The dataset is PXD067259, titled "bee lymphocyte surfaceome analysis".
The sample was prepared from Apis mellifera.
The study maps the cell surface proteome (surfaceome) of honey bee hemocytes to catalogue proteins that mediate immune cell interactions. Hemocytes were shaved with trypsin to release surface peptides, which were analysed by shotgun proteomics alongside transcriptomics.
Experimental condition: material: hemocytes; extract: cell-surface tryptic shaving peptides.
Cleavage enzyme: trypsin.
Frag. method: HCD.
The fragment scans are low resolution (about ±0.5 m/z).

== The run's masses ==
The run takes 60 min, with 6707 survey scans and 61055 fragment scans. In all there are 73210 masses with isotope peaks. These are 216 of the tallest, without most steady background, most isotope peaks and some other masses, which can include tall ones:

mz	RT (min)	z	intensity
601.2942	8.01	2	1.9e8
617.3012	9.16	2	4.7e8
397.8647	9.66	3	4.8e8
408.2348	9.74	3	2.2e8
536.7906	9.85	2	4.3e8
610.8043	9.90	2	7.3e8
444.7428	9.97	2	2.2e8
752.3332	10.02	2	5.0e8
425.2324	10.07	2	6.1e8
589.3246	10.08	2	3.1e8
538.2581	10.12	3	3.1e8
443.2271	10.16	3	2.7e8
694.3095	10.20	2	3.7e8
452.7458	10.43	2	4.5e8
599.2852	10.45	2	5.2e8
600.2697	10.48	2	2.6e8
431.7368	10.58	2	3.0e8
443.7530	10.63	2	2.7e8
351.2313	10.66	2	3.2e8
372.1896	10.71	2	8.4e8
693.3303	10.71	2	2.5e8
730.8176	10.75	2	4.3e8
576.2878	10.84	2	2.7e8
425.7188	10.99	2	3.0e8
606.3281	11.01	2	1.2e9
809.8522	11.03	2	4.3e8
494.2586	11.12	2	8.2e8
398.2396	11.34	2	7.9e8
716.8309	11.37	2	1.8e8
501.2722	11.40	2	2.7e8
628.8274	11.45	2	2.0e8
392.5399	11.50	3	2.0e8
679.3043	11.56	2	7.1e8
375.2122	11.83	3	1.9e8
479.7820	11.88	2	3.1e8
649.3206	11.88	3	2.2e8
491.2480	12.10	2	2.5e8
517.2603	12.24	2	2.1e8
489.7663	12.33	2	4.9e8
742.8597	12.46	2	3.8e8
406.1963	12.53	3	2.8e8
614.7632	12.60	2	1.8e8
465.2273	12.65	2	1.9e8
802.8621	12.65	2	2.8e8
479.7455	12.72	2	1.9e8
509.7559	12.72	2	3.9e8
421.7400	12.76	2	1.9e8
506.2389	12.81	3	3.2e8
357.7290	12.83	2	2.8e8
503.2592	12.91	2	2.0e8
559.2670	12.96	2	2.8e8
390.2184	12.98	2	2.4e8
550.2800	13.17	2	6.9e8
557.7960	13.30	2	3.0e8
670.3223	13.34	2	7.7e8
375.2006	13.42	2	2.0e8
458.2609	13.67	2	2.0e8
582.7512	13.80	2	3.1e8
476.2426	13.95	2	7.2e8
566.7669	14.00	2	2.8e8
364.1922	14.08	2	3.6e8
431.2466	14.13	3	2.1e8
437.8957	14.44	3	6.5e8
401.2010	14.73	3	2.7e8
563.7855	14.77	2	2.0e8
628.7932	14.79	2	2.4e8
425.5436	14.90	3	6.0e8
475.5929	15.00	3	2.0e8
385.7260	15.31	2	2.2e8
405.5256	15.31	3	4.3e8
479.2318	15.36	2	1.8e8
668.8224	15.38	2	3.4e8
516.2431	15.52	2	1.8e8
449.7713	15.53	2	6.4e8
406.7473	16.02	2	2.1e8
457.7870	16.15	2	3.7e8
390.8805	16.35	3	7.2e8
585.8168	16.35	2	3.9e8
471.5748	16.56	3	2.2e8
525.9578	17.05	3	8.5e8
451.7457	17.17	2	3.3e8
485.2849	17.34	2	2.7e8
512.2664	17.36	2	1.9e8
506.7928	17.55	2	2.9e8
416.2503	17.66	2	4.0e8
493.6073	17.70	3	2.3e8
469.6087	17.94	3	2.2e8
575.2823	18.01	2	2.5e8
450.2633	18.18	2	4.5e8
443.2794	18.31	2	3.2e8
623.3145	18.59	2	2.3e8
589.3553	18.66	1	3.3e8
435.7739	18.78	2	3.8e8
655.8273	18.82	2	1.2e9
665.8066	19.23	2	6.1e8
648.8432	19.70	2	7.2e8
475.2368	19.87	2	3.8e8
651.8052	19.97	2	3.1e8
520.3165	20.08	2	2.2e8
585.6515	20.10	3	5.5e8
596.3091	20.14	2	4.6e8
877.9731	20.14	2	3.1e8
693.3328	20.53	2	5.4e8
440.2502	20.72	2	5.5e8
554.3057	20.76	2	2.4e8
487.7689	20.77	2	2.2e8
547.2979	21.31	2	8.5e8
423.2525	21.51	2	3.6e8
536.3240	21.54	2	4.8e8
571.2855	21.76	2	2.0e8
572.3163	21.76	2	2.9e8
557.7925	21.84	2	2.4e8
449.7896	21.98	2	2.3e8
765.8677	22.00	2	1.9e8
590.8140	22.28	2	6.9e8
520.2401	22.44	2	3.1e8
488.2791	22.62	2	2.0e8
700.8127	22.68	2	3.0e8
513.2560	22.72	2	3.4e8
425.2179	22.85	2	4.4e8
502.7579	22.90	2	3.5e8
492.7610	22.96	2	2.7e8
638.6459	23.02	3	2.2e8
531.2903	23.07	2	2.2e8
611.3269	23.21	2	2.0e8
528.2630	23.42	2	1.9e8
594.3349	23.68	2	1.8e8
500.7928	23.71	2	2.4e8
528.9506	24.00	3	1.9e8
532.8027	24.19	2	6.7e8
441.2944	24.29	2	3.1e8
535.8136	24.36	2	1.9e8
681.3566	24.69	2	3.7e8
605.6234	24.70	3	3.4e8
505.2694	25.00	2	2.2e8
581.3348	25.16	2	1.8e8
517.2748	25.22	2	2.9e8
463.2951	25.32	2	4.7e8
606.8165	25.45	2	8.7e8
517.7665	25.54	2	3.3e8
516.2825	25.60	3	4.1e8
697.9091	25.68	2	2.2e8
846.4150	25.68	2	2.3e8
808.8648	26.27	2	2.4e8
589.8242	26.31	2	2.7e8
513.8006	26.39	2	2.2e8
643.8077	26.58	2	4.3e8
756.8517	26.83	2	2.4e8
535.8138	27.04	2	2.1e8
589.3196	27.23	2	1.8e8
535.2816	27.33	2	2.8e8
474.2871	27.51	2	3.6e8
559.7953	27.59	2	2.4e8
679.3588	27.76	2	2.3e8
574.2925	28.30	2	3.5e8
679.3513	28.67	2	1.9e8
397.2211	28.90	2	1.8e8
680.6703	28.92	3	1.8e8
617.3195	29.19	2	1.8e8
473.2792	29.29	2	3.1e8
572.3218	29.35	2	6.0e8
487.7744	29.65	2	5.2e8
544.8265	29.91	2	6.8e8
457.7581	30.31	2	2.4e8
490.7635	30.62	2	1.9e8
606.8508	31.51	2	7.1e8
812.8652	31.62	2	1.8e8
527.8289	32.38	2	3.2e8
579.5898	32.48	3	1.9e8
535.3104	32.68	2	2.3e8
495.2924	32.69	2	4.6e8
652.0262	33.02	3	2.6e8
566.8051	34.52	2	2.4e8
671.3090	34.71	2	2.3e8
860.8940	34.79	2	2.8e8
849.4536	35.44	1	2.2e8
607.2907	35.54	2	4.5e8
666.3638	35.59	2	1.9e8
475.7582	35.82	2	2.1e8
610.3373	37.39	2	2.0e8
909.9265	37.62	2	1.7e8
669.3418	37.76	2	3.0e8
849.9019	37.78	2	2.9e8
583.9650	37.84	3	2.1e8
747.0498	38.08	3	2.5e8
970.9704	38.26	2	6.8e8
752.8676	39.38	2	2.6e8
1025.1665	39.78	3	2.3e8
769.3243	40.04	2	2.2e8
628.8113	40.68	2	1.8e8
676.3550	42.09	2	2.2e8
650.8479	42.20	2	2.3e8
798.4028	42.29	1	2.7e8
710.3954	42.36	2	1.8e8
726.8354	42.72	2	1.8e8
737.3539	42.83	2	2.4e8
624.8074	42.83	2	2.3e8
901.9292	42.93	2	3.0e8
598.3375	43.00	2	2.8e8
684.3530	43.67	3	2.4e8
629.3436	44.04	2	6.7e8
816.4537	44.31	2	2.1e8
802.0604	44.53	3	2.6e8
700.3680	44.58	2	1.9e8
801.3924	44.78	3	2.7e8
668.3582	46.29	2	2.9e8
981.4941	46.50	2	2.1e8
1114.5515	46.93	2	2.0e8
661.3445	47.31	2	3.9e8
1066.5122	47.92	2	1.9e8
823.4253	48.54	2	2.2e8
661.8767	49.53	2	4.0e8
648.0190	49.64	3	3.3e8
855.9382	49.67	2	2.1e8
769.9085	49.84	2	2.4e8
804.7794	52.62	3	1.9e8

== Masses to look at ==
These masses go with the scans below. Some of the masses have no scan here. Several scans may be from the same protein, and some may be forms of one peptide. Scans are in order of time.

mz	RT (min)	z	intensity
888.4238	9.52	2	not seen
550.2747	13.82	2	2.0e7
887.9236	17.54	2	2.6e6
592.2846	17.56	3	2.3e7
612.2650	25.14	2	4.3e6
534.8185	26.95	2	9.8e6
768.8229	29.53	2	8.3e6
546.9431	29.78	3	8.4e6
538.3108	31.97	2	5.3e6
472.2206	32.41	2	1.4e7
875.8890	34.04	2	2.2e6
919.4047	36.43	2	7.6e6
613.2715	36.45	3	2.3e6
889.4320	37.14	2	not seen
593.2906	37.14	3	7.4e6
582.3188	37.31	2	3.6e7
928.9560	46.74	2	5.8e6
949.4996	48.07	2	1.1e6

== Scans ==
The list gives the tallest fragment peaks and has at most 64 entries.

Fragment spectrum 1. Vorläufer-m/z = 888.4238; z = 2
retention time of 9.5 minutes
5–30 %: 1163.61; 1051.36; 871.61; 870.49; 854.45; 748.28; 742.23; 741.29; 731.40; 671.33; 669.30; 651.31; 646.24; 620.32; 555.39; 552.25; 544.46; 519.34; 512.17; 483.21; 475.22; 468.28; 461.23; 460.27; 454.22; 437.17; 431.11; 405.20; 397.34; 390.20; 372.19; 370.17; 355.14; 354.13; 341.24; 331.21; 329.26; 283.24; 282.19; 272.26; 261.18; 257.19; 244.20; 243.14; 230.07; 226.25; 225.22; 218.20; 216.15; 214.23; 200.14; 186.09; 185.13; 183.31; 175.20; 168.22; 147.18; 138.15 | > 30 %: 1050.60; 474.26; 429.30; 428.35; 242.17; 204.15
ID: LQQNEINSTQTEENK
Estimated confidence: very strong, 99%
Matched peaks: 147.18 -> y1; 214.23 -> a2; 225.22 -> b2-NH3; 242.17 -> b2; 244.20 -> y2-NH3; 261.18 -> y2; 370.17 -> b3; 372.19 -> y3-H2O; 390.20 -> y3; 519.34 -> y4; 620.32 -> y5; 731.40 -> y6-NH3; 748.28 -> y6; 1050.60 -> y9; 1163.61 -> y10

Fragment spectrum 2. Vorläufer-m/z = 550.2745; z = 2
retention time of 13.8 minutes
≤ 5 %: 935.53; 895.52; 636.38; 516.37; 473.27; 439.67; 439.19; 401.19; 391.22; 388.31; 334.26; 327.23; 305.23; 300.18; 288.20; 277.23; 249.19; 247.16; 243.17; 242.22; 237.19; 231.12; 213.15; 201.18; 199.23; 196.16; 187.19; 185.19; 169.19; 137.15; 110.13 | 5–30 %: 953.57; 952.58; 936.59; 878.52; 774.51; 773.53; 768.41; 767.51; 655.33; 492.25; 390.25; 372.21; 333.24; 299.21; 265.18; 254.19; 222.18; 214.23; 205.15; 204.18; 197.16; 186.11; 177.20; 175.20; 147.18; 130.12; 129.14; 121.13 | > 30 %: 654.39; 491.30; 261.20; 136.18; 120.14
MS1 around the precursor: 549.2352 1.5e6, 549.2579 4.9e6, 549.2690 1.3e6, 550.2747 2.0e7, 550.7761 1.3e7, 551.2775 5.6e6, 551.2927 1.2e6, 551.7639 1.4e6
ID: FGQIYTEGGK
Estimated confidence: very strong, 99%
Matched peaks: 129.14 -> y1-H2O; 136.18 -> immonium Y; 147.18 -> y1; 177.20 -> a2; 186.11 -> y2-H2O; 204.18 -> y2; 205.15 -> b2; 243.17 -> y3-H2O; 261.20 -> y3; 305.23 -> a3; 333.24 -> b3; 372.21 -> y4-H2O; 390.25 -> y4; 391.22 -> y4 13C; 473.27 -> y5-H2O; 491.30 -> y5; 492.25 -> y5 13C; 636.38 -> y6-H2O; 654.39 -> y6; 655.33 -> y6 13C; 767.51 -> y7; 768.41 -> y7 13C; 895.52 -> y8; 952.58 -> y9

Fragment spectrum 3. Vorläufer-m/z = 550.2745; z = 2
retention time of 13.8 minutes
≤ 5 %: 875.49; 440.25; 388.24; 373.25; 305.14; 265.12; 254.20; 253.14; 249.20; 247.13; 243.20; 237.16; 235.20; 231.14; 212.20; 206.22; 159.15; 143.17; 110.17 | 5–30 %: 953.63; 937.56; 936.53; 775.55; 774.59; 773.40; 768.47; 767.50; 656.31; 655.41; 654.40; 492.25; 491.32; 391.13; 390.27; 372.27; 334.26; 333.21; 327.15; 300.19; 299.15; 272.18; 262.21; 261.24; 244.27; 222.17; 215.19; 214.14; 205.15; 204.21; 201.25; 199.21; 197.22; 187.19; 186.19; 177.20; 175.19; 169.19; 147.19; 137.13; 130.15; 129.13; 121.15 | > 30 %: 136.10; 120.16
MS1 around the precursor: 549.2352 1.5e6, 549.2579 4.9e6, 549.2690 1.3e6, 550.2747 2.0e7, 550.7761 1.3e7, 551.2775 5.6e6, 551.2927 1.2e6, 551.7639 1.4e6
The same precursor as scan 2 and at about the same time. Shared peaks include that scan's b3, y1, y2, y3, y4, y5, y6 and y7.
ID: FGQIYTEGGK
Estimated confidence: very strong, 99%
Matched peaks: 129.13 -> y1-H2O; 136.10 -> immonium Y; 147.19 -> y1; 177.20 -> a2; 186.19 -> y2-H2O; 204.21 -> y2; 205.15 -> b2; 243.20 -> y3-H2O; 244.27 -> y3-NH3; 261.24 -> y3; 305.14 -> a3; 333.21 -> b3; 372.27 -> y4-H2O; 390.27 -> y4; 491.32 -> y5; 654.40 -> y6; 767.50 -> y7; 936.53 -> b9-NH3; 953.63 -> b9

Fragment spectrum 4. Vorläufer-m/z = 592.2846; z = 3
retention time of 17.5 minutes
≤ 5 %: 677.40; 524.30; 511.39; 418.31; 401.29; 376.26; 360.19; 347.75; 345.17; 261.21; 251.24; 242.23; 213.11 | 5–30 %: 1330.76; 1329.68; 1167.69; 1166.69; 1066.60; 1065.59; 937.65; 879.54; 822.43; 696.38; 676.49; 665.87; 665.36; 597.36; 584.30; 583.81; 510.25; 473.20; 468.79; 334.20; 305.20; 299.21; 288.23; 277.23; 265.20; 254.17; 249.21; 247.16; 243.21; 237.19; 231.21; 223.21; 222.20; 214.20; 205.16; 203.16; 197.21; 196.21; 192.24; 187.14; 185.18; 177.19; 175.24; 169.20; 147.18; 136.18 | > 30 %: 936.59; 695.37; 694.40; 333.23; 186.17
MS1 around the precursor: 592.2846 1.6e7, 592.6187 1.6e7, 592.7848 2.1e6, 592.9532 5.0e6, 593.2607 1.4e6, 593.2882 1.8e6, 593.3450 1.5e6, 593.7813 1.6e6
Compared with scan 2, this peptide measures about 675.30 Da heavier. The peaks in common include scan 2's b2 and b3. Moved by the same mass: that scan's y2 to 879.54 (y8 here), y3 to 936.59 (y9 here), y4 to 1065.59 (y10 here), y5 to 1166.69 (y11 here), y6 to 1329.68 (y12 here).
ID: FGQIYTEGGKPSGYDR
Estimated confidence: very strong, 99%
Matched peaks: 136.18 -> immonium Y; 175.24 -> y1; 177.19 -> a2; 205.16 -> b2; 299.21 -> y5^2+; 305.20 -> a3; 333.23 -> b3; 347.75 -> y6^2+; 418.31 -> a4; 510.25 -> y4; 583.81 -> y11^2+; 597.36 -> y5; 665.36 -> y12^2+; 676.49 -> y6-H2O; 694.40 -> y6; 695.37 -> y6 13C; 879.54 -> y8; 936.59 -> y9; 937.65 -> y9 13C; 1065.59 -> y10; 1066.60 -> y10 13C; 1166.69 -> y11; 1167.69 -> y11 13C; 1329.68 -> y12; 1330.76 -> y12 13C

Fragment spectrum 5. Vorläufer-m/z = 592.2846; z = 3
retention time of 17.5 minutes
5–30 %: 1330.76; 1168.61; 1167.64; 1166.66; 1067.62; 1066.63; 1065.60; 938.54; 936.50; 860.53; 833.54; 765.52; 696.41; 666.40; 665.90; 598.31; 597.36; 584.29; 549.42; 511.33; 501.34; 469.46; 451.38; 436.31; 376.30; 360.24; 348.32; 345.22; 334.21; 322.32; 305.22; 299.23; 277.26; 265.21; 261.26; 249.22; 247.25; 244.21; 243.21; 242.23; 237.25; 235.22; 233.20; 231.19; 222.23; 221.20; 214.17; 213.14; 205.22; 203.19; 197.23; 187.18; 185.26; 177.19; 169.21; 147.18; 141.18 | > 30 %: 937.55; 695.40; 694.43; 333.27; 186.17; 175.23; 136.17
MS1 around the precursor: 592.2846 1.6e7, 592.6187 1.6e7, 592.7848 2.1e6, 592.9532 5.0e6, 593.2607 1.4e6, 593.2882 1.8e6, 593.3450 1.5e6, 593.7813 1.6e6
The same precursor as scan 4 and at about the same time. Recurring here: that scan's b2, b3, y1, y5, y5^2+, y6, y10 and y11.
ID: FGQIYTEGGKPSGYDR
Estimated confidence: very strong, 99%
Matched peaks: 136.17 -> immonium Y; 175.23 -> y1; 177.19 -> a2; 205.22 -> b2; 299.23 -> y5^2+; 305.22 -> a3; 333.27 -> b3; 436.31 -> y3-NH3; 597.36 -> y5; 694.43 -> y6; 936.50 -> y9 or b9-NH3; 1065.60 -> y10; 1166.66 -> y11

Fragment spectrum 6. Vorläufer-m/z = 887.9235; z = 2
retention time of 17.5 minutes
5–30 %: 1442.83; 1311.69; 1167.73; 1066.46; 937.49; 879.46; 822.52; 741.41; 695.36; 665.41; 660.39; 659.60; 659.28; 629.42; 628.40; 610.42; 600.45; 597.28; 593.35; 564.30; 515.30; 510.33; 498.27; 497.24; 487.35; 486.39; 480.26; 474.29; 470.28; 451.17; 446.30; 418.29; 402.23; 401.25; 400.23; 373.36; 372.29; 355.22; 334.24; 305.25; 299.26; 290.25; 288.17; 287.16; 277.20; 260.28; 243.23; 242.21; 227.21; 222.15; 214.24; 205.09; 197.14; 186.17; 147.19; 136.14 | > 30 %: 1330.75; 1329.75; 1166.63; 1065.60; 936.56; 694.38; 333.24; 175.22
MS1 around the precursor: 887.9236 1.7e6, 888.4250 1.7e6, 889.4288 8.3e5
The same neutral mass as scan 4, in a different charge state and at about the same time. Recurring here: that scan's y4, y5, y6, y9, y10, y11, y12 and y12^2+.
ID: FGQIYTEGGKPSGYDR
Estimated confidence: very strong, 99%
Matched peaks: 136.14 -> immonium Y; 175.22 -> y1; 205.09 -> b2; 290.25 -> y2; 305.25 -> a3; 333.24 -> b3; 418.29 -> a4; 446.30 -> b4; 510.33 -> y4; 597.28 -> y5; 665.41 -> y12^2+; 694.38 -> y6; 695.36 -> y6 13C; 822.52 -> y7; 936.56 -> y9; 937.49 -> y9 13C; 1065.60 -> y10; 1066.46 -> y10 13C; 1166.63 -> y11; 1167.73 -> y11 13C; 1311.69 -> y12-H2O; 1329.75 -> y12; 1330.75 -> y12 13C; 1442.83 -> y13

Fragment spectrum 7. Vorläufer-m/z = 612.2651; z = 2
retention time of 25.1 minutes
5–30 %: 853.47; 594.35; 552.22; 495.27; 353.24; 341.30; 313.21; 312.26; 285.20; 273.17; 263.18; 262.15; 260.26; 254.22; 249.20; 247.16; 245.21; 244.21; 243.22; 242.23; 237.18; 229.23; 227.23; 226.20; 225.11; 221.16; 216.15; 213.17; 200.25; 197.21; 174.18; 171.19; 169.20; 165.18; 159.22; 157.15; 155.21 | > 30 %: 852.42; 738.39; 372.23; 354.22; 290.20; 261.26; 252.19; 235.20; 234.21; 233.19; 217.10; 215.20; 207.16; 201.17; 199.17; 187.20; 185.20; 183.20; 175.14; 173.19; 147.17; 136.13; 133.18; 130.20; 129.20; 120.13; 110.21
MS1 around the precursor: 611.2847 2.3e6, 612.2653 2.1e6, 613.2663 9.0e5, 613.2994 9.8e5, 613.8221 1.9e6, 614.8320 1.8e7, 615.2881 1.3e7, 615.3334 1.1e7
ID: SFHNWFDDR
Estimated confidence: very strong, 99%
Matched peaks: 110.21 -> immonium H; 120.13 -> immonium F; 157.15 -> y1-H2O; 159.22 -> immonium W; 175.14 -> y1; 207.16 -> a2; 217.10 -> b2-H2O; 273.17 -> y2-NH3; 290.20 -> y2; 354.22 -> b3-H2O; 372.23 -> b3; 495.27 -> y7^2+; 552.22 -> y4; 738.39 -> y5; 852.42 -> y6; 853.47 -> y6 13C

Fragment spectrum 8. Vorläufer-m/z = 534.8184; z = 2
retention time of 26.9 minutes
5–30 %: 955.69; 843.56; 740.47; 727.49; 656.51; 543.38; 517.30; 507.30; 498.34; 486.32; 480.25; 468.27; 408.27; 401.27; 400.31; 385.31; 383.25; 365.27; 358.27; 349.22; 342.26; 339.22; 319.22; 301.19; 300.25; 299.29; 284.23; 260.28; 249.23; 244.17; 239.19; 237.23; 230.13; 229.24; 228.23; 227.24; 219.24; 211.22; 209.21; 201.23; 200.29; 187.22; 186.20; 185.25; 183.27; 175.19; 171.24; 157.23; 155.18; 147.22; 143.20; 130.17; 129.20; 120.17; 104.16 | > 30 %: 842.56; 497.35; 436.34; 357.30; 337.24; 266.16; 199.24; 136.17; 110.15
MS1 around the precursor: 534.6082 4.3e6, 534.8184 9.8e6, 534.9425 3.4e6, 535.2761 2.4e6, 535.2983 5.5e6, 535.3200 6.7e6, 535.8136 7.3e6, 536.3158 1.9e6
ID: IIDALGEPIK
Estimated confidence: very strong, 99%
Matched peaks: 129.20 -> y1-H2O; 147.22 -> y1; 199.24 -> a2; 209.21 -> b2-H2O; 227.24 -> b2; 260.28 -> y2; 339.22 -> y3-H2O; 342.26 -> b3; 357.30 -> y3; 358.27 -> y3 13C; 385.31 -> a4; 486.32 -> y4; 543.38 -> y5; 656.51 -> y6; 727.49 -> y7; 842.56 -> y8; 843.56 -> y8 13C; 955.69 -> y9

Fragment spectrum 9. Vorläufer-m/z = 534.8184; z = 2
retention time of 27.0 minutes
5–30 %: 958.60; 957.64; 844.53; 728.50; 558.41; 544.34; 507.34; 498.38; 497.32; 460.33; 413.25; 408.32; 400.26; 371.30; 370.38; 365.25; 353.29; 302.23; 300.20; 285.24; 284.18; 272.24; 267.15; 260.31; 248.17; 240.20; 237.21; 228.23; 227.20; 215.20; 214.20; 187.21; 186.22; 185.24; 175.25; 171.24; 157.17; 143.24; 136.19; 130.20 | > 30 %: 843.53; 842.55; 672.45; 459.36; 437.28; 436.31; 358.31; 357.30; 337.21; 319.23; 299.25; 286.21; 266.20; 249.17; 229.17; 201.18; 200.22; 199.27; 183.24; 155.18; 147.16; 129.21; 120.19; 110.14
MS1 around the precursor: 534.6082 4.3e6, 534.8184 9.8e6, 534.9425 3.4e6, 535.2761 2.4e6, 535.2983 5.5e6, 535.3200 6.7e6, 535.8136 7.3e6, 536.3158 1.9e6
Same precursor as scan 8 and at about the same time. The peaks in common include scan 8's b2, y1, y2, y3 and y8.
ID: IIDALGEPIK
Estimated confidence: strong, 90%
Matched peaks: 129.21 -> y1-H2O; 147.16 -> y1; 199.27 -> a2; 227.20 -> b2; 260.31 -> y2; 272.24 -> y5^2+; 357.30 -> y3; 413.25 -> b4; 842.55 -> y8

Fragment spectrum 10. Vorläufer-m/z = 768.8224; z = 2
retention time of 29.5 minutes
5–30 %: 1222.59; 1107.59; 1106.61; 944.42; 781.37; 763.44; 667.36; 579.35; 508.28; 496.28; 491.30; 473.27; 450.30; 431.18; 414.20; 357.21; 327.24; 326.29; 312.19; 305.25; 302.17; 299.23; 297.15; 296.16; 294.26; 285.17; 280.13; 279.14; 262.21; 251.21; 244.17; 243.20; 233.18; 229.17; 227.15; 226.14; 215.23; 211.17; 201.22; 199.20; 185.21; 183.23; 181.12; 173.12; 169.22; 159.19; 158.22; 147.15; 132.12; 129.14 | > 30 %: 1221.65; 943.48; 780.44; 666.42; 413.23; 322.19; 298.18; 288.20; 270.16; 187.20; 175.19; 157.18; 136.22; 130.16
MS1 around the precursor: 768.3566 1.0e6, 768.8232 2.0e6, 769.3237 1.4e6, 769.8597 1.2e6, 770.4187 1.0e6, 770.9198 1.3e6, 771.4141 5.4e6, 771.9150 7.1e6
ID: EWDYYNSAGEFR
Estimated confidence: very strong, 99%
Matched peaks: 136.22 -> immonium Y; 157.18 -> y1-H2O; 159.19 -> immonium W; 175.19 -> y1; 288.20 -> a2; 298.18 -> b2-H2O; 305.25 -> y2-NH3; 322.19 -> y2; 413.23 -> b3-H2O; 414.20 -> b3-H2O 13C; 431.18 -> b3; 491.30 -> y4-NH3; 508.28 -> y4; 579.35 -> y5; 666.42 -> y6; 667.36 -> y6 13C; 763.44 -> y7-NH3; 780.44 -> y7; 781.37 -> y7 13C; 943.48 -> y8; 944.42 -> y8 13C; 1106.61 -> y9; 1107.59 -> y9 13C; 1221.65 -> y10; 1222.59 -> y10 13C

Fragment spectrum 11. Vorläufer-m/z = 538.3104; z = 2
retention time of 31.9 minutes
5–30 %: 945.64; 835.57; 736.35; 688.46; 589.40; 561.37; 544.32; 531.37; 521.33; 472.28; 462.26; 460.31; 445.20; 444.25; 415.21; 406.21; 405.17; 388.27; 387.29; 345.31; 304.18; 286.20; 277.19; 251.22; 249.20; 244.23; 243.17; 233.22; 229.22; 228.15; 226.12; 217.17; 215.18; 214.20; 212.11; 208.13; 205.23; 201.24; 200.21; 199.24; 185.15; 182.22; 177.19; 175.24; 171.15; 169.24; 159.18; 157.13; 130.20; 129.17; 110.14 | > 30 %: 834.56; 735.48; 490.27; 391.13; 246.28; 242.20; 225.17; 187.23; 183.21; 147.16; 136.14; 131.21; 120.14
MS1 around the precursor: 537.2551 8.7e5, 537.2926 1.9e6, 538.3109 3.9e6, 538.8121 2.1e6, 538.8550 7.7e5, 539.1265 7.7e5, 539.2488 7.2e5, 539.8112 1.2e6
ID: IQVGFADVVK
Estimated confidence: very strong, 99%
Matched peaks: 120.14 -> immonium F; 129.17 -> y1-H2O; 147.16 -> y1; 214.20 -> a2; 225.17 -> b2-NH3; 242.20 -> b2; 246.28 -> y2; 345.31 -> y3; 460.31 -> y4; 531.37 -> y5; 735.48 -> y7; 736.35 -> y7 13C; 834.56 -> y8; 835.57 -> y8 13C

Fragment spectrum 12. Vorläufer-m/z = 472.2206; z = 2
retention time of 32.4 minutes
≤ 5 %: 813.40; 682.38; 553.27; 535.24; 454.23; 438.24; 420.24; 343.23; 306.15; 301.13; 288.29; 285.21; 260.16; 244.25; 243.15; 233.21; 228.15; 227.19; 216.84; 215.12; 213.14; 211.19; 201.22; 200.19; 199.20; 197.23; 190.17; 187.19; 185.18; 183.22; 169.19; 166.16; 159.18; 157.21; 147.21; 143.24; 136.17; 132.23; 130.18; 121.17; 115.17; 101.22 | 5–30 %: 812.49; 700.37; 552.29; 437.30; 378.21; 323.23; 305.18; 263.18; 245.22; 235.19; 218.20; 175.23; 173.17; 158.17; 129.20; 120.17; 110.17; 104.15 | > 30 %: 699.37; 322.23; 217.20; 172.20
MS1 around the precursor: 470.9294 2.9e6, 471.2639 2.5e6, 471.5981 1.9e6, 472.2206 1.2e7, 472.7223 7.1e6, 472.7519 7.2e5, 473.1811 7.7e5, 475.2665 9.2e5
ID: MIFDDFR
Estimated confidence: very strong, 98%
Matched peaks: 120.17 -> immonium F; 157.21 -> y1-H2O; 158.17 -> y1-NH3; 175.23 -> y1; 217.20 -> a2; 227.19 -> b2-H2O; 245.22 -> b2; 305.18 -> y2-NH3; 322.23 -> y2; 420.24 -> y3-NH3; 437.30 -> y3; 438.24 -> y3 13C; 535.24 -> y4-NH3; 552.29 -> y4; 553.27 -> y4 13C; 682.38 -> y5-NH3; 699.37 -> y5; 700.37 -> y5 13C; 812.49 -> y6; 813.40 -> y6 13C

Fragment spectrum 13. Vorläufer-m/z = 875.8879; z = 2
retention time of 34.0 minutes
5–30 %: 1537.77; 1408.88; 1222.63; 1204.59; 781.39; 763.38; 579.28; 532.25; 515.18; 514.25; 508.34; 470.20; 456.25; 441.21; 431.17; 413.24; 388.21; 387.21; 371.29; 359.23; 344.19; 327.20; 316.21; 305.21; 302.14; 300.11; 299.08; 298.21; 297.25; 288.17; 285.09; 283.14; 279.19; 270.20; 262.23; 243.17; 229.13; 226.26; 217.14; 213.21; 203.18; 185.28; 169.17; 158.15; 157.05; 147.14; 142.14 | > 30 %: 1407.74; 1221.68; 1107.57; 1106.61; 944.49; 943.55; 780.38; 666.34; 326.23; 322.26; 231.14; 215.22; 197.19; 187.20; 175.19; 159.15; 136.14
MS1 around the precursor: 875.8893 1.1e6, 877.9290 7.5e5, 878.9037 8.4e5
Against scan 10, this peptide measures about 214.13 Da heavier. Shared peaks include that scan's y2, y4, y5, y6, y7, y8, y9 and y10.
ID: ITEWDYYNSAGEFR
Estimated confidence: very strong, 99%
Matched peaks: 136.14 -> immonium Y; 158.15 -> y1-NH3; 159.15 -> immonium W; 175.19 -> y1; 187.20 -> a2; 197.19 -> b2-H2O; 215.22 -> b2; 305.21 -> y2-NH3; 316.21 -> a3; 322.26 -> y2; 326.23 -> b3-H2O; 344.19 -> b3; 508.34 -> y4; 579.28 -> y5; 666.34 -> y6; 763.38 -> y7-NH3; 780.38 -> y7; 781.39 -> y7 13C; 943.55 -> y8; 944.49 -> y8 13C; 1106.61 -> y9; 1107.57 -> y9 13C; 1204.59 -> y10-NH3; 1221.68 -> y10; 1222.63 -> y10 13C; 1407.74 -> y11; 1408.88 -> y11 13C

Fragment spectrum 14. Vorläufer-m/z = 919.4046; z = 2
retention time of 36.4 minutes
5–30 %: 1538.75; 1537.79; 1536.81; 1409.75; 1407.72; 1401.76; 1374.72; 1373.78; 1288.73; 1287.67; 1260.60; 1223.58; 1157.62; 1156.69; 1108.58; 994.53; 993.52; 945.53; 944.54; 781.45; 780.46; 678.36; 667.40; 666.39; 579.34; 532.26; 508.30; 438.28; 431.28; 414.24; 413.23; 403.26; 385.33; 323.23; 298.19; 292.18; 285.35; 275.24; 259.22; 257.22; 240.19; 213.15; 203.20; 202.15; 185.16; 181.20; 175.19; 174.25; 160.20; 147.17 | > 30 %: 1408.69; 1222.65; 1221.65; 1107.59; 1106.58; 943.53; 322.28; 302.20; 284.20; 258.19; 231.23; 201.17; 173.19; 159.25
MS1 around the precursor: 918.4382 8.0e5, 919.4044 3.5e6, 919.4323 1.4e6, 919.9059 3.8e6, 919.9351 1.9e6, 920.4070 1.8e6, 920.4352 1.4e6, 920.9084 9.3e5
Relative to scan 13, this peptide measures about 87.03 Da heavier. The peaks in common include scan 13's y4, y5, y6, y7, y8, y9, y10 and y11. Moved by the same mass: scan 13's b2 to 302.20 (b3 here), b3 to 431.28 (b4 here).
ID: SITEWDYYNSAGEFR
Estimated confidence: very strong, 99%
Matched peaks: 159.25 -> immonium W; 173.19 -> a2; 175.19 -> y1; 201.17 -> b2; 284.20 -> b3-H2O; 302.20 -> b3; 322.28 -> y2; 403.26 -> a4; 413.23 -> b4-H2O; 414.24 -> b4-H2O 13C; 431.28 -> b4; 508.30 -> y4; 579.34 -> y5; 666.39 -> y6; 780.46 -> y7; 943.53 -> y8; 1106.58 -> y9; 1221.65 -> y10; 1407.72 -> y11; 1536.81 -> y12

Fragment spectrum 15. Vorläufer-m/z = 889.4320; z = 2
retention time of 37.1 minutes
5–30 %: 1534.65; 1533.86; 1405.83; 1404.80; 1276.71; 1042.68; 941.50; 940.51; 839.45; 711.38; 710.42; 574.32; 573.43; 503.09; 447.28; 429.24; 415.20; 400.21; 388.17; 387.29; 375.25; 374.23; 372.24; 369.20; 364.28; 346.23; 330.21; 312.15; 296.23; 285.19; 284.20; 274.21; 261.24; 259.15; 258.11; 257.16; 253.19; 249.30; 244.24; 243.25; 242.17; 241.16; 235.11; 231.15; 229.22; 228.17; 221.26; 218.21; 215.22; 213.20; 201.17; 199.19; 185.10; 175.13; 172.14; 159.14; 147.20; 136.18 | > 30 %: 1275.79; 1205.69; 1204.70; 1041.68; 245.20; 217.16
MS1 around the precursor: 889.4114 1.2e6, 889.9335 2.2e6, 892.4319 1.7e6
ID: MLEEAYTTEHWLVR
Estimated confidence: very strong, 99%
Matched peaks: 136.18 -> immonium Y; 159.14 -> immonium W; 175.13 -> y1; 217.16 -> a2; 228.17 -> b2-NH3; 245.20 -> b2; 257.16 -> y2-NH3; 274.21 -> y2; 346.23 -> a3; 369.20 -> y3-H2O; 374.23 -> b3; 375.25 -> b3 13C; 387.29 -> y3; 503.09 -> b4; 573.43 -> y4; 710.42 -> y5; 711.38 -> y5 13C; 839.45 -> y6; 940.51 -> y7; 941.50 -> y7 13C; 1041.68 -> y8; 1042.68 -> y8 13C; 1204.70 -> y9; 1205.69 -> y9 13C; 1275.79 -> y10; 1276.71 -> y10 13C; 1404.80 -> y11; 1405.83 -> y11 13C; 1533.86 -> y12

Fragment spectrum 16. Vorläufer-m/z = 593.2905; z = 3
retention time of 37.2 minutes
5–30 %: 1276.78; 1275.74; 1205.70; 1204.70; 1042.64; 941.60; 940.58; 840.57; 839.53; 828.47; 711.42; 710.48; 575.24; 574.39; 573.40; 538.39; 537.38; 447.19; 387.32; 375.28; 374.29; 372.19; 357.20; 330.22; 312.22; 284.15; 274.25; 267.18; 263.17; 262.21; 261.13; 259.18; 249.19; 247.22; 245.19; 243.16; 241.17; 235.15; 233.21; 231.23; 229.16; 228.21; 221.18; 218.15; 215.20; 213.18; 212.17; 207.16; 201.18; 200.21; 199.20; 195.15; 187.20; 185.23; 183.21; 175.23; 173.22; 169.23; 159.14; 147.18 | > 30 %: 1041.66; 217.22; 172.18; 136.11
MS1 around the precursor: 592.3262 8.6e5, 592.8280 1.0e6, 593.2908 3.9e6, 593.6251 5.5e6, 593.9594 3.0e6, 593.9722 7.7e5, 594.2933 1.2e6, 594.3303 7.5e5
The same neutral mass as scan 15, at another charge and at about the same time. Recurring here: scan 15's y3, y4, y5, y6, y7, y8, y9 and y10.
ID: MLEEAYTTEHWLVR
Estimated confidence: very strong, 99%
Matched peaks: 136.11 -> immonium Y; 159.14 -> immonium W; 175.23 -> y1; 217.22 -> a2; 228.21 -> b2-NH3; 245.19 -> b2; 274.25 -> y2; 357.20 -> b3-NH3; 374.29 -> b3; 387.32 -> y3; 573.40 -> y4; 710.48 -> y5; 711.42 -> y5 13C; 839.53 -> y6; 840.57 -> y6 13C; 940.58 -> y7; 941.60 -> y7 13C; 1041.66 -> y8; 1042.64 -> y8 13C; 1204.70 -> y9; 1275.74 -> y10; 1276.78 -> y10 13C

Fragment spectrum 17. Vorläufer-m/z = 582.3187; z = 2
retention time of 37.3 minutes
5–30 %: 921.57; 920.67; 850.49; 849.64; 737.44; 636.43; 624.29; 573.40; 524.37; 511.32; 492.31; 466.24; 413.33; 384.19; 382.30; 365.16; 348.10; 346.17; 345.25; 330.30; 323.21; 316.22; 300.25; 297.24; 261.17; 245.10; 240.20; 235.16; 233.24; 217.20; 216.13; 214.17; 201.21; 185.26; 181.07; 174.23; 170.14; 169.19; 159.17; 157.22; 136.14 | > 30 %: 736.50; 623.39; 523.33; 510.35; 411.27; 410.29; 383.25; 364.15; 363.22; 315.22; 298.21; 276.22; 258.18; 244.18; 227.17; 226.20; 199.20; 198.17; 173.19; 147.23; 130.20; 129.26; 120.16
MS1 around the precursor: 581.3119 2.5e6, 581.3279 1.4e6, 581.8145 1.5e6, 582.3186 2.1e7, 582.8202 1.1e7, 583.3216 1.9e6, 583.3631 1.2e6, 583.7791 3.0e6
ID: no peptide assigned

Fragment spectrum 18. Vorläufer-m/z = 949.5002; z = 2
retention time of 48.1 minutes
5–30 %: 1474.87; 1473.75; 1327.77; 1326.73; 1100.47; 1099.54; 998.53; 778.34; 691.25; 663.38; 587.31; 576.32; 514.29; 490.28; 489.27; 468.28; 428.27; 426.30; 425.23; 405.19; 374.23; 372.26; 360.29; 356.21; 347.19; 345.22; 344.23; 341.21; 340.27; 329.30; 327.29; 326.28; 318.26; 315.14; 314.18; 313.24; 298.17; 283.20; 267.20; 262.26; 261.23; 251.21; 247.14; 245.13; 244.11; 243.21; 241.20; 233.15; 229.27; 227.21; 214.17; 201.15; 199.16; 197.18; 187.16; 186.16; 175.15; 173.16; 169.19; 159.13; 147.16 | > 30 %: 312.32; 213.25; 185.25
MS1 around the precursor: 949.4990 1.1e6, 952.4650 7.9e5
ID: VLVIFGGLTGYSSDDINK
Estimated confidence: very strong, 99%
Matched peaks: 147.16 -> y1; 185.25 -> a2; 213.25 -> b2; 243.21 -> y2-H2O; 261.23 -> y2; 312.32 -> b3; 356.21 -> y3-H2O; 374.23 -> y3; 489.27 -> y4; 587.31 -> y5-NH3; 778.34 -> y7; 998.53 -> y9; 1099.54 -> y10; 1100.47 -> y10 13C; 1326.73 -> y13; 1327.77 -> y13 13C; 1473.75 -> y14

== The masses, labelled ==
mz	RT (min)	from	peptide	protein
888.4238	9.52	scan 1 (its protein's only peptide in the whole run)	LQQNEINSTQTEENK	MATH and LRR domain-containing protein PFE0570w (A0A7M7R2Q6) (rests on one peptide)
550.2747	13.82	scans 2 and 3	FGQIYTEGGK	Dolichyl-diphosphooligosaccharide--protein glycosyltransferase subunit STT3A (A0A7M7R3G4)
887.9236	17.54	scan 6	FGQIYTEGGKPSGYDR	Dolichyl-diphosphooligosaccharide--protein glycosyltransferase subunit STT3A (A0A7M7R3G4)
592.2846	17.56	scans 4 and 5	FGQIYTEGGKPSGYDR	Dolichyl-diphosphooligosaccharide--protein glycosyltransferase subunit STT3A (A0A7M7R3G4)
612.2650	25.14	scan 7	SFHNWFDDR	Dolichyl-diphosphooligosaccharide--protein glycosyltransferase subunit STT3A (A0A7M7R3G4)
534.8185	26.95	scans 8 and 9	IIDALGEPIK	Mitochondrial import inner membrane translocase subunit Tim21 (A0A7M7ILB7)
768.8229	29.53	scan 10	EWDYYNSAGEFR	Dolichyl-diphosphooligosaccharide--protein glycosyltransferase subunit STT3A (A0A7M7R3G4)
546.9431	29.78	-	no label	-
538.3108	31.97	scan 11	IQVGFADVVK	Mitochondrial import inner membrane translocase subunit Tim21 (A0A7M7ILB7)
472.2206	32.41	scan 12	MIFDDFR	Dolichyl-diphosphooligosaccharide--protein glycosyltransferase subunit STT3A (A0A7M7R3G4)
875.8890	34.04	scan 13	ITEWDYYNSAGEFR	Dolichyl-diphosphooligosaccharide--protein glycosyltransferase subunit STT3A (A0A7M7R3G4)
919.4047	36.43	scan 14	SITEWDYYNSAGEFR	Dolichyl-diphosphooligosaccharide--protein glycosyltransferase subunit STT3A (A0A7M7R3G4)
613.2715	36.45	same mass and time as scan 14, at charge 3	SITEWDYYNSAGEFR	Dolichyl-diphosphooligosaccharide--protein glycosyltransferase subunit STT3A (A0A7M7R3G4)
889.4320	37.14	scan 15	MLEEAYTTEHWLVR	Dolichyl-diphosphooligosaccharide--protein glycosyltransferase subunit STT3A (A0A7M7R3G4)
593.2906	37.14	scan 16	MLEEAYTTEHWLVR	Dolichyl-diphosphooligosaccharide--protein glycosyltransferase subunit STT3A (A0A7M7R3G4)
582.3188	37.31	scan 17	no label	-
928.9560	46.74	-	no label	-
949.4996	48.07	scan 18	VLVIFGGLTGYSSDDINK	Dolichyl-diphosphooligosaccharide--protein glycosyltransferase subunit STT3A (A0A7M7R3G4)

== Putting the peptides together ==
- Scans 2, 3, 4, 5, 6, 7, 10, 12, 13, 14, 15, 16 and 18: 9 peptides of Dolichyl-diphosphooligosaccharide--protein glycosyltransferase subunit STT3A (409265, A0A7M7R3G4). These scans cover residues 70-78, 503-509, 581-598, 614-628, 650-665 and 680-693 of its 705 residues.
- Scans 8, 9 and 11: 2 peptides of Mitochondrial import inner membrane translocase subunit Tim21 (LOC726569, A0A7M7ILB7). These scans cover residues 60-69 and 122-131 of its 220 residues.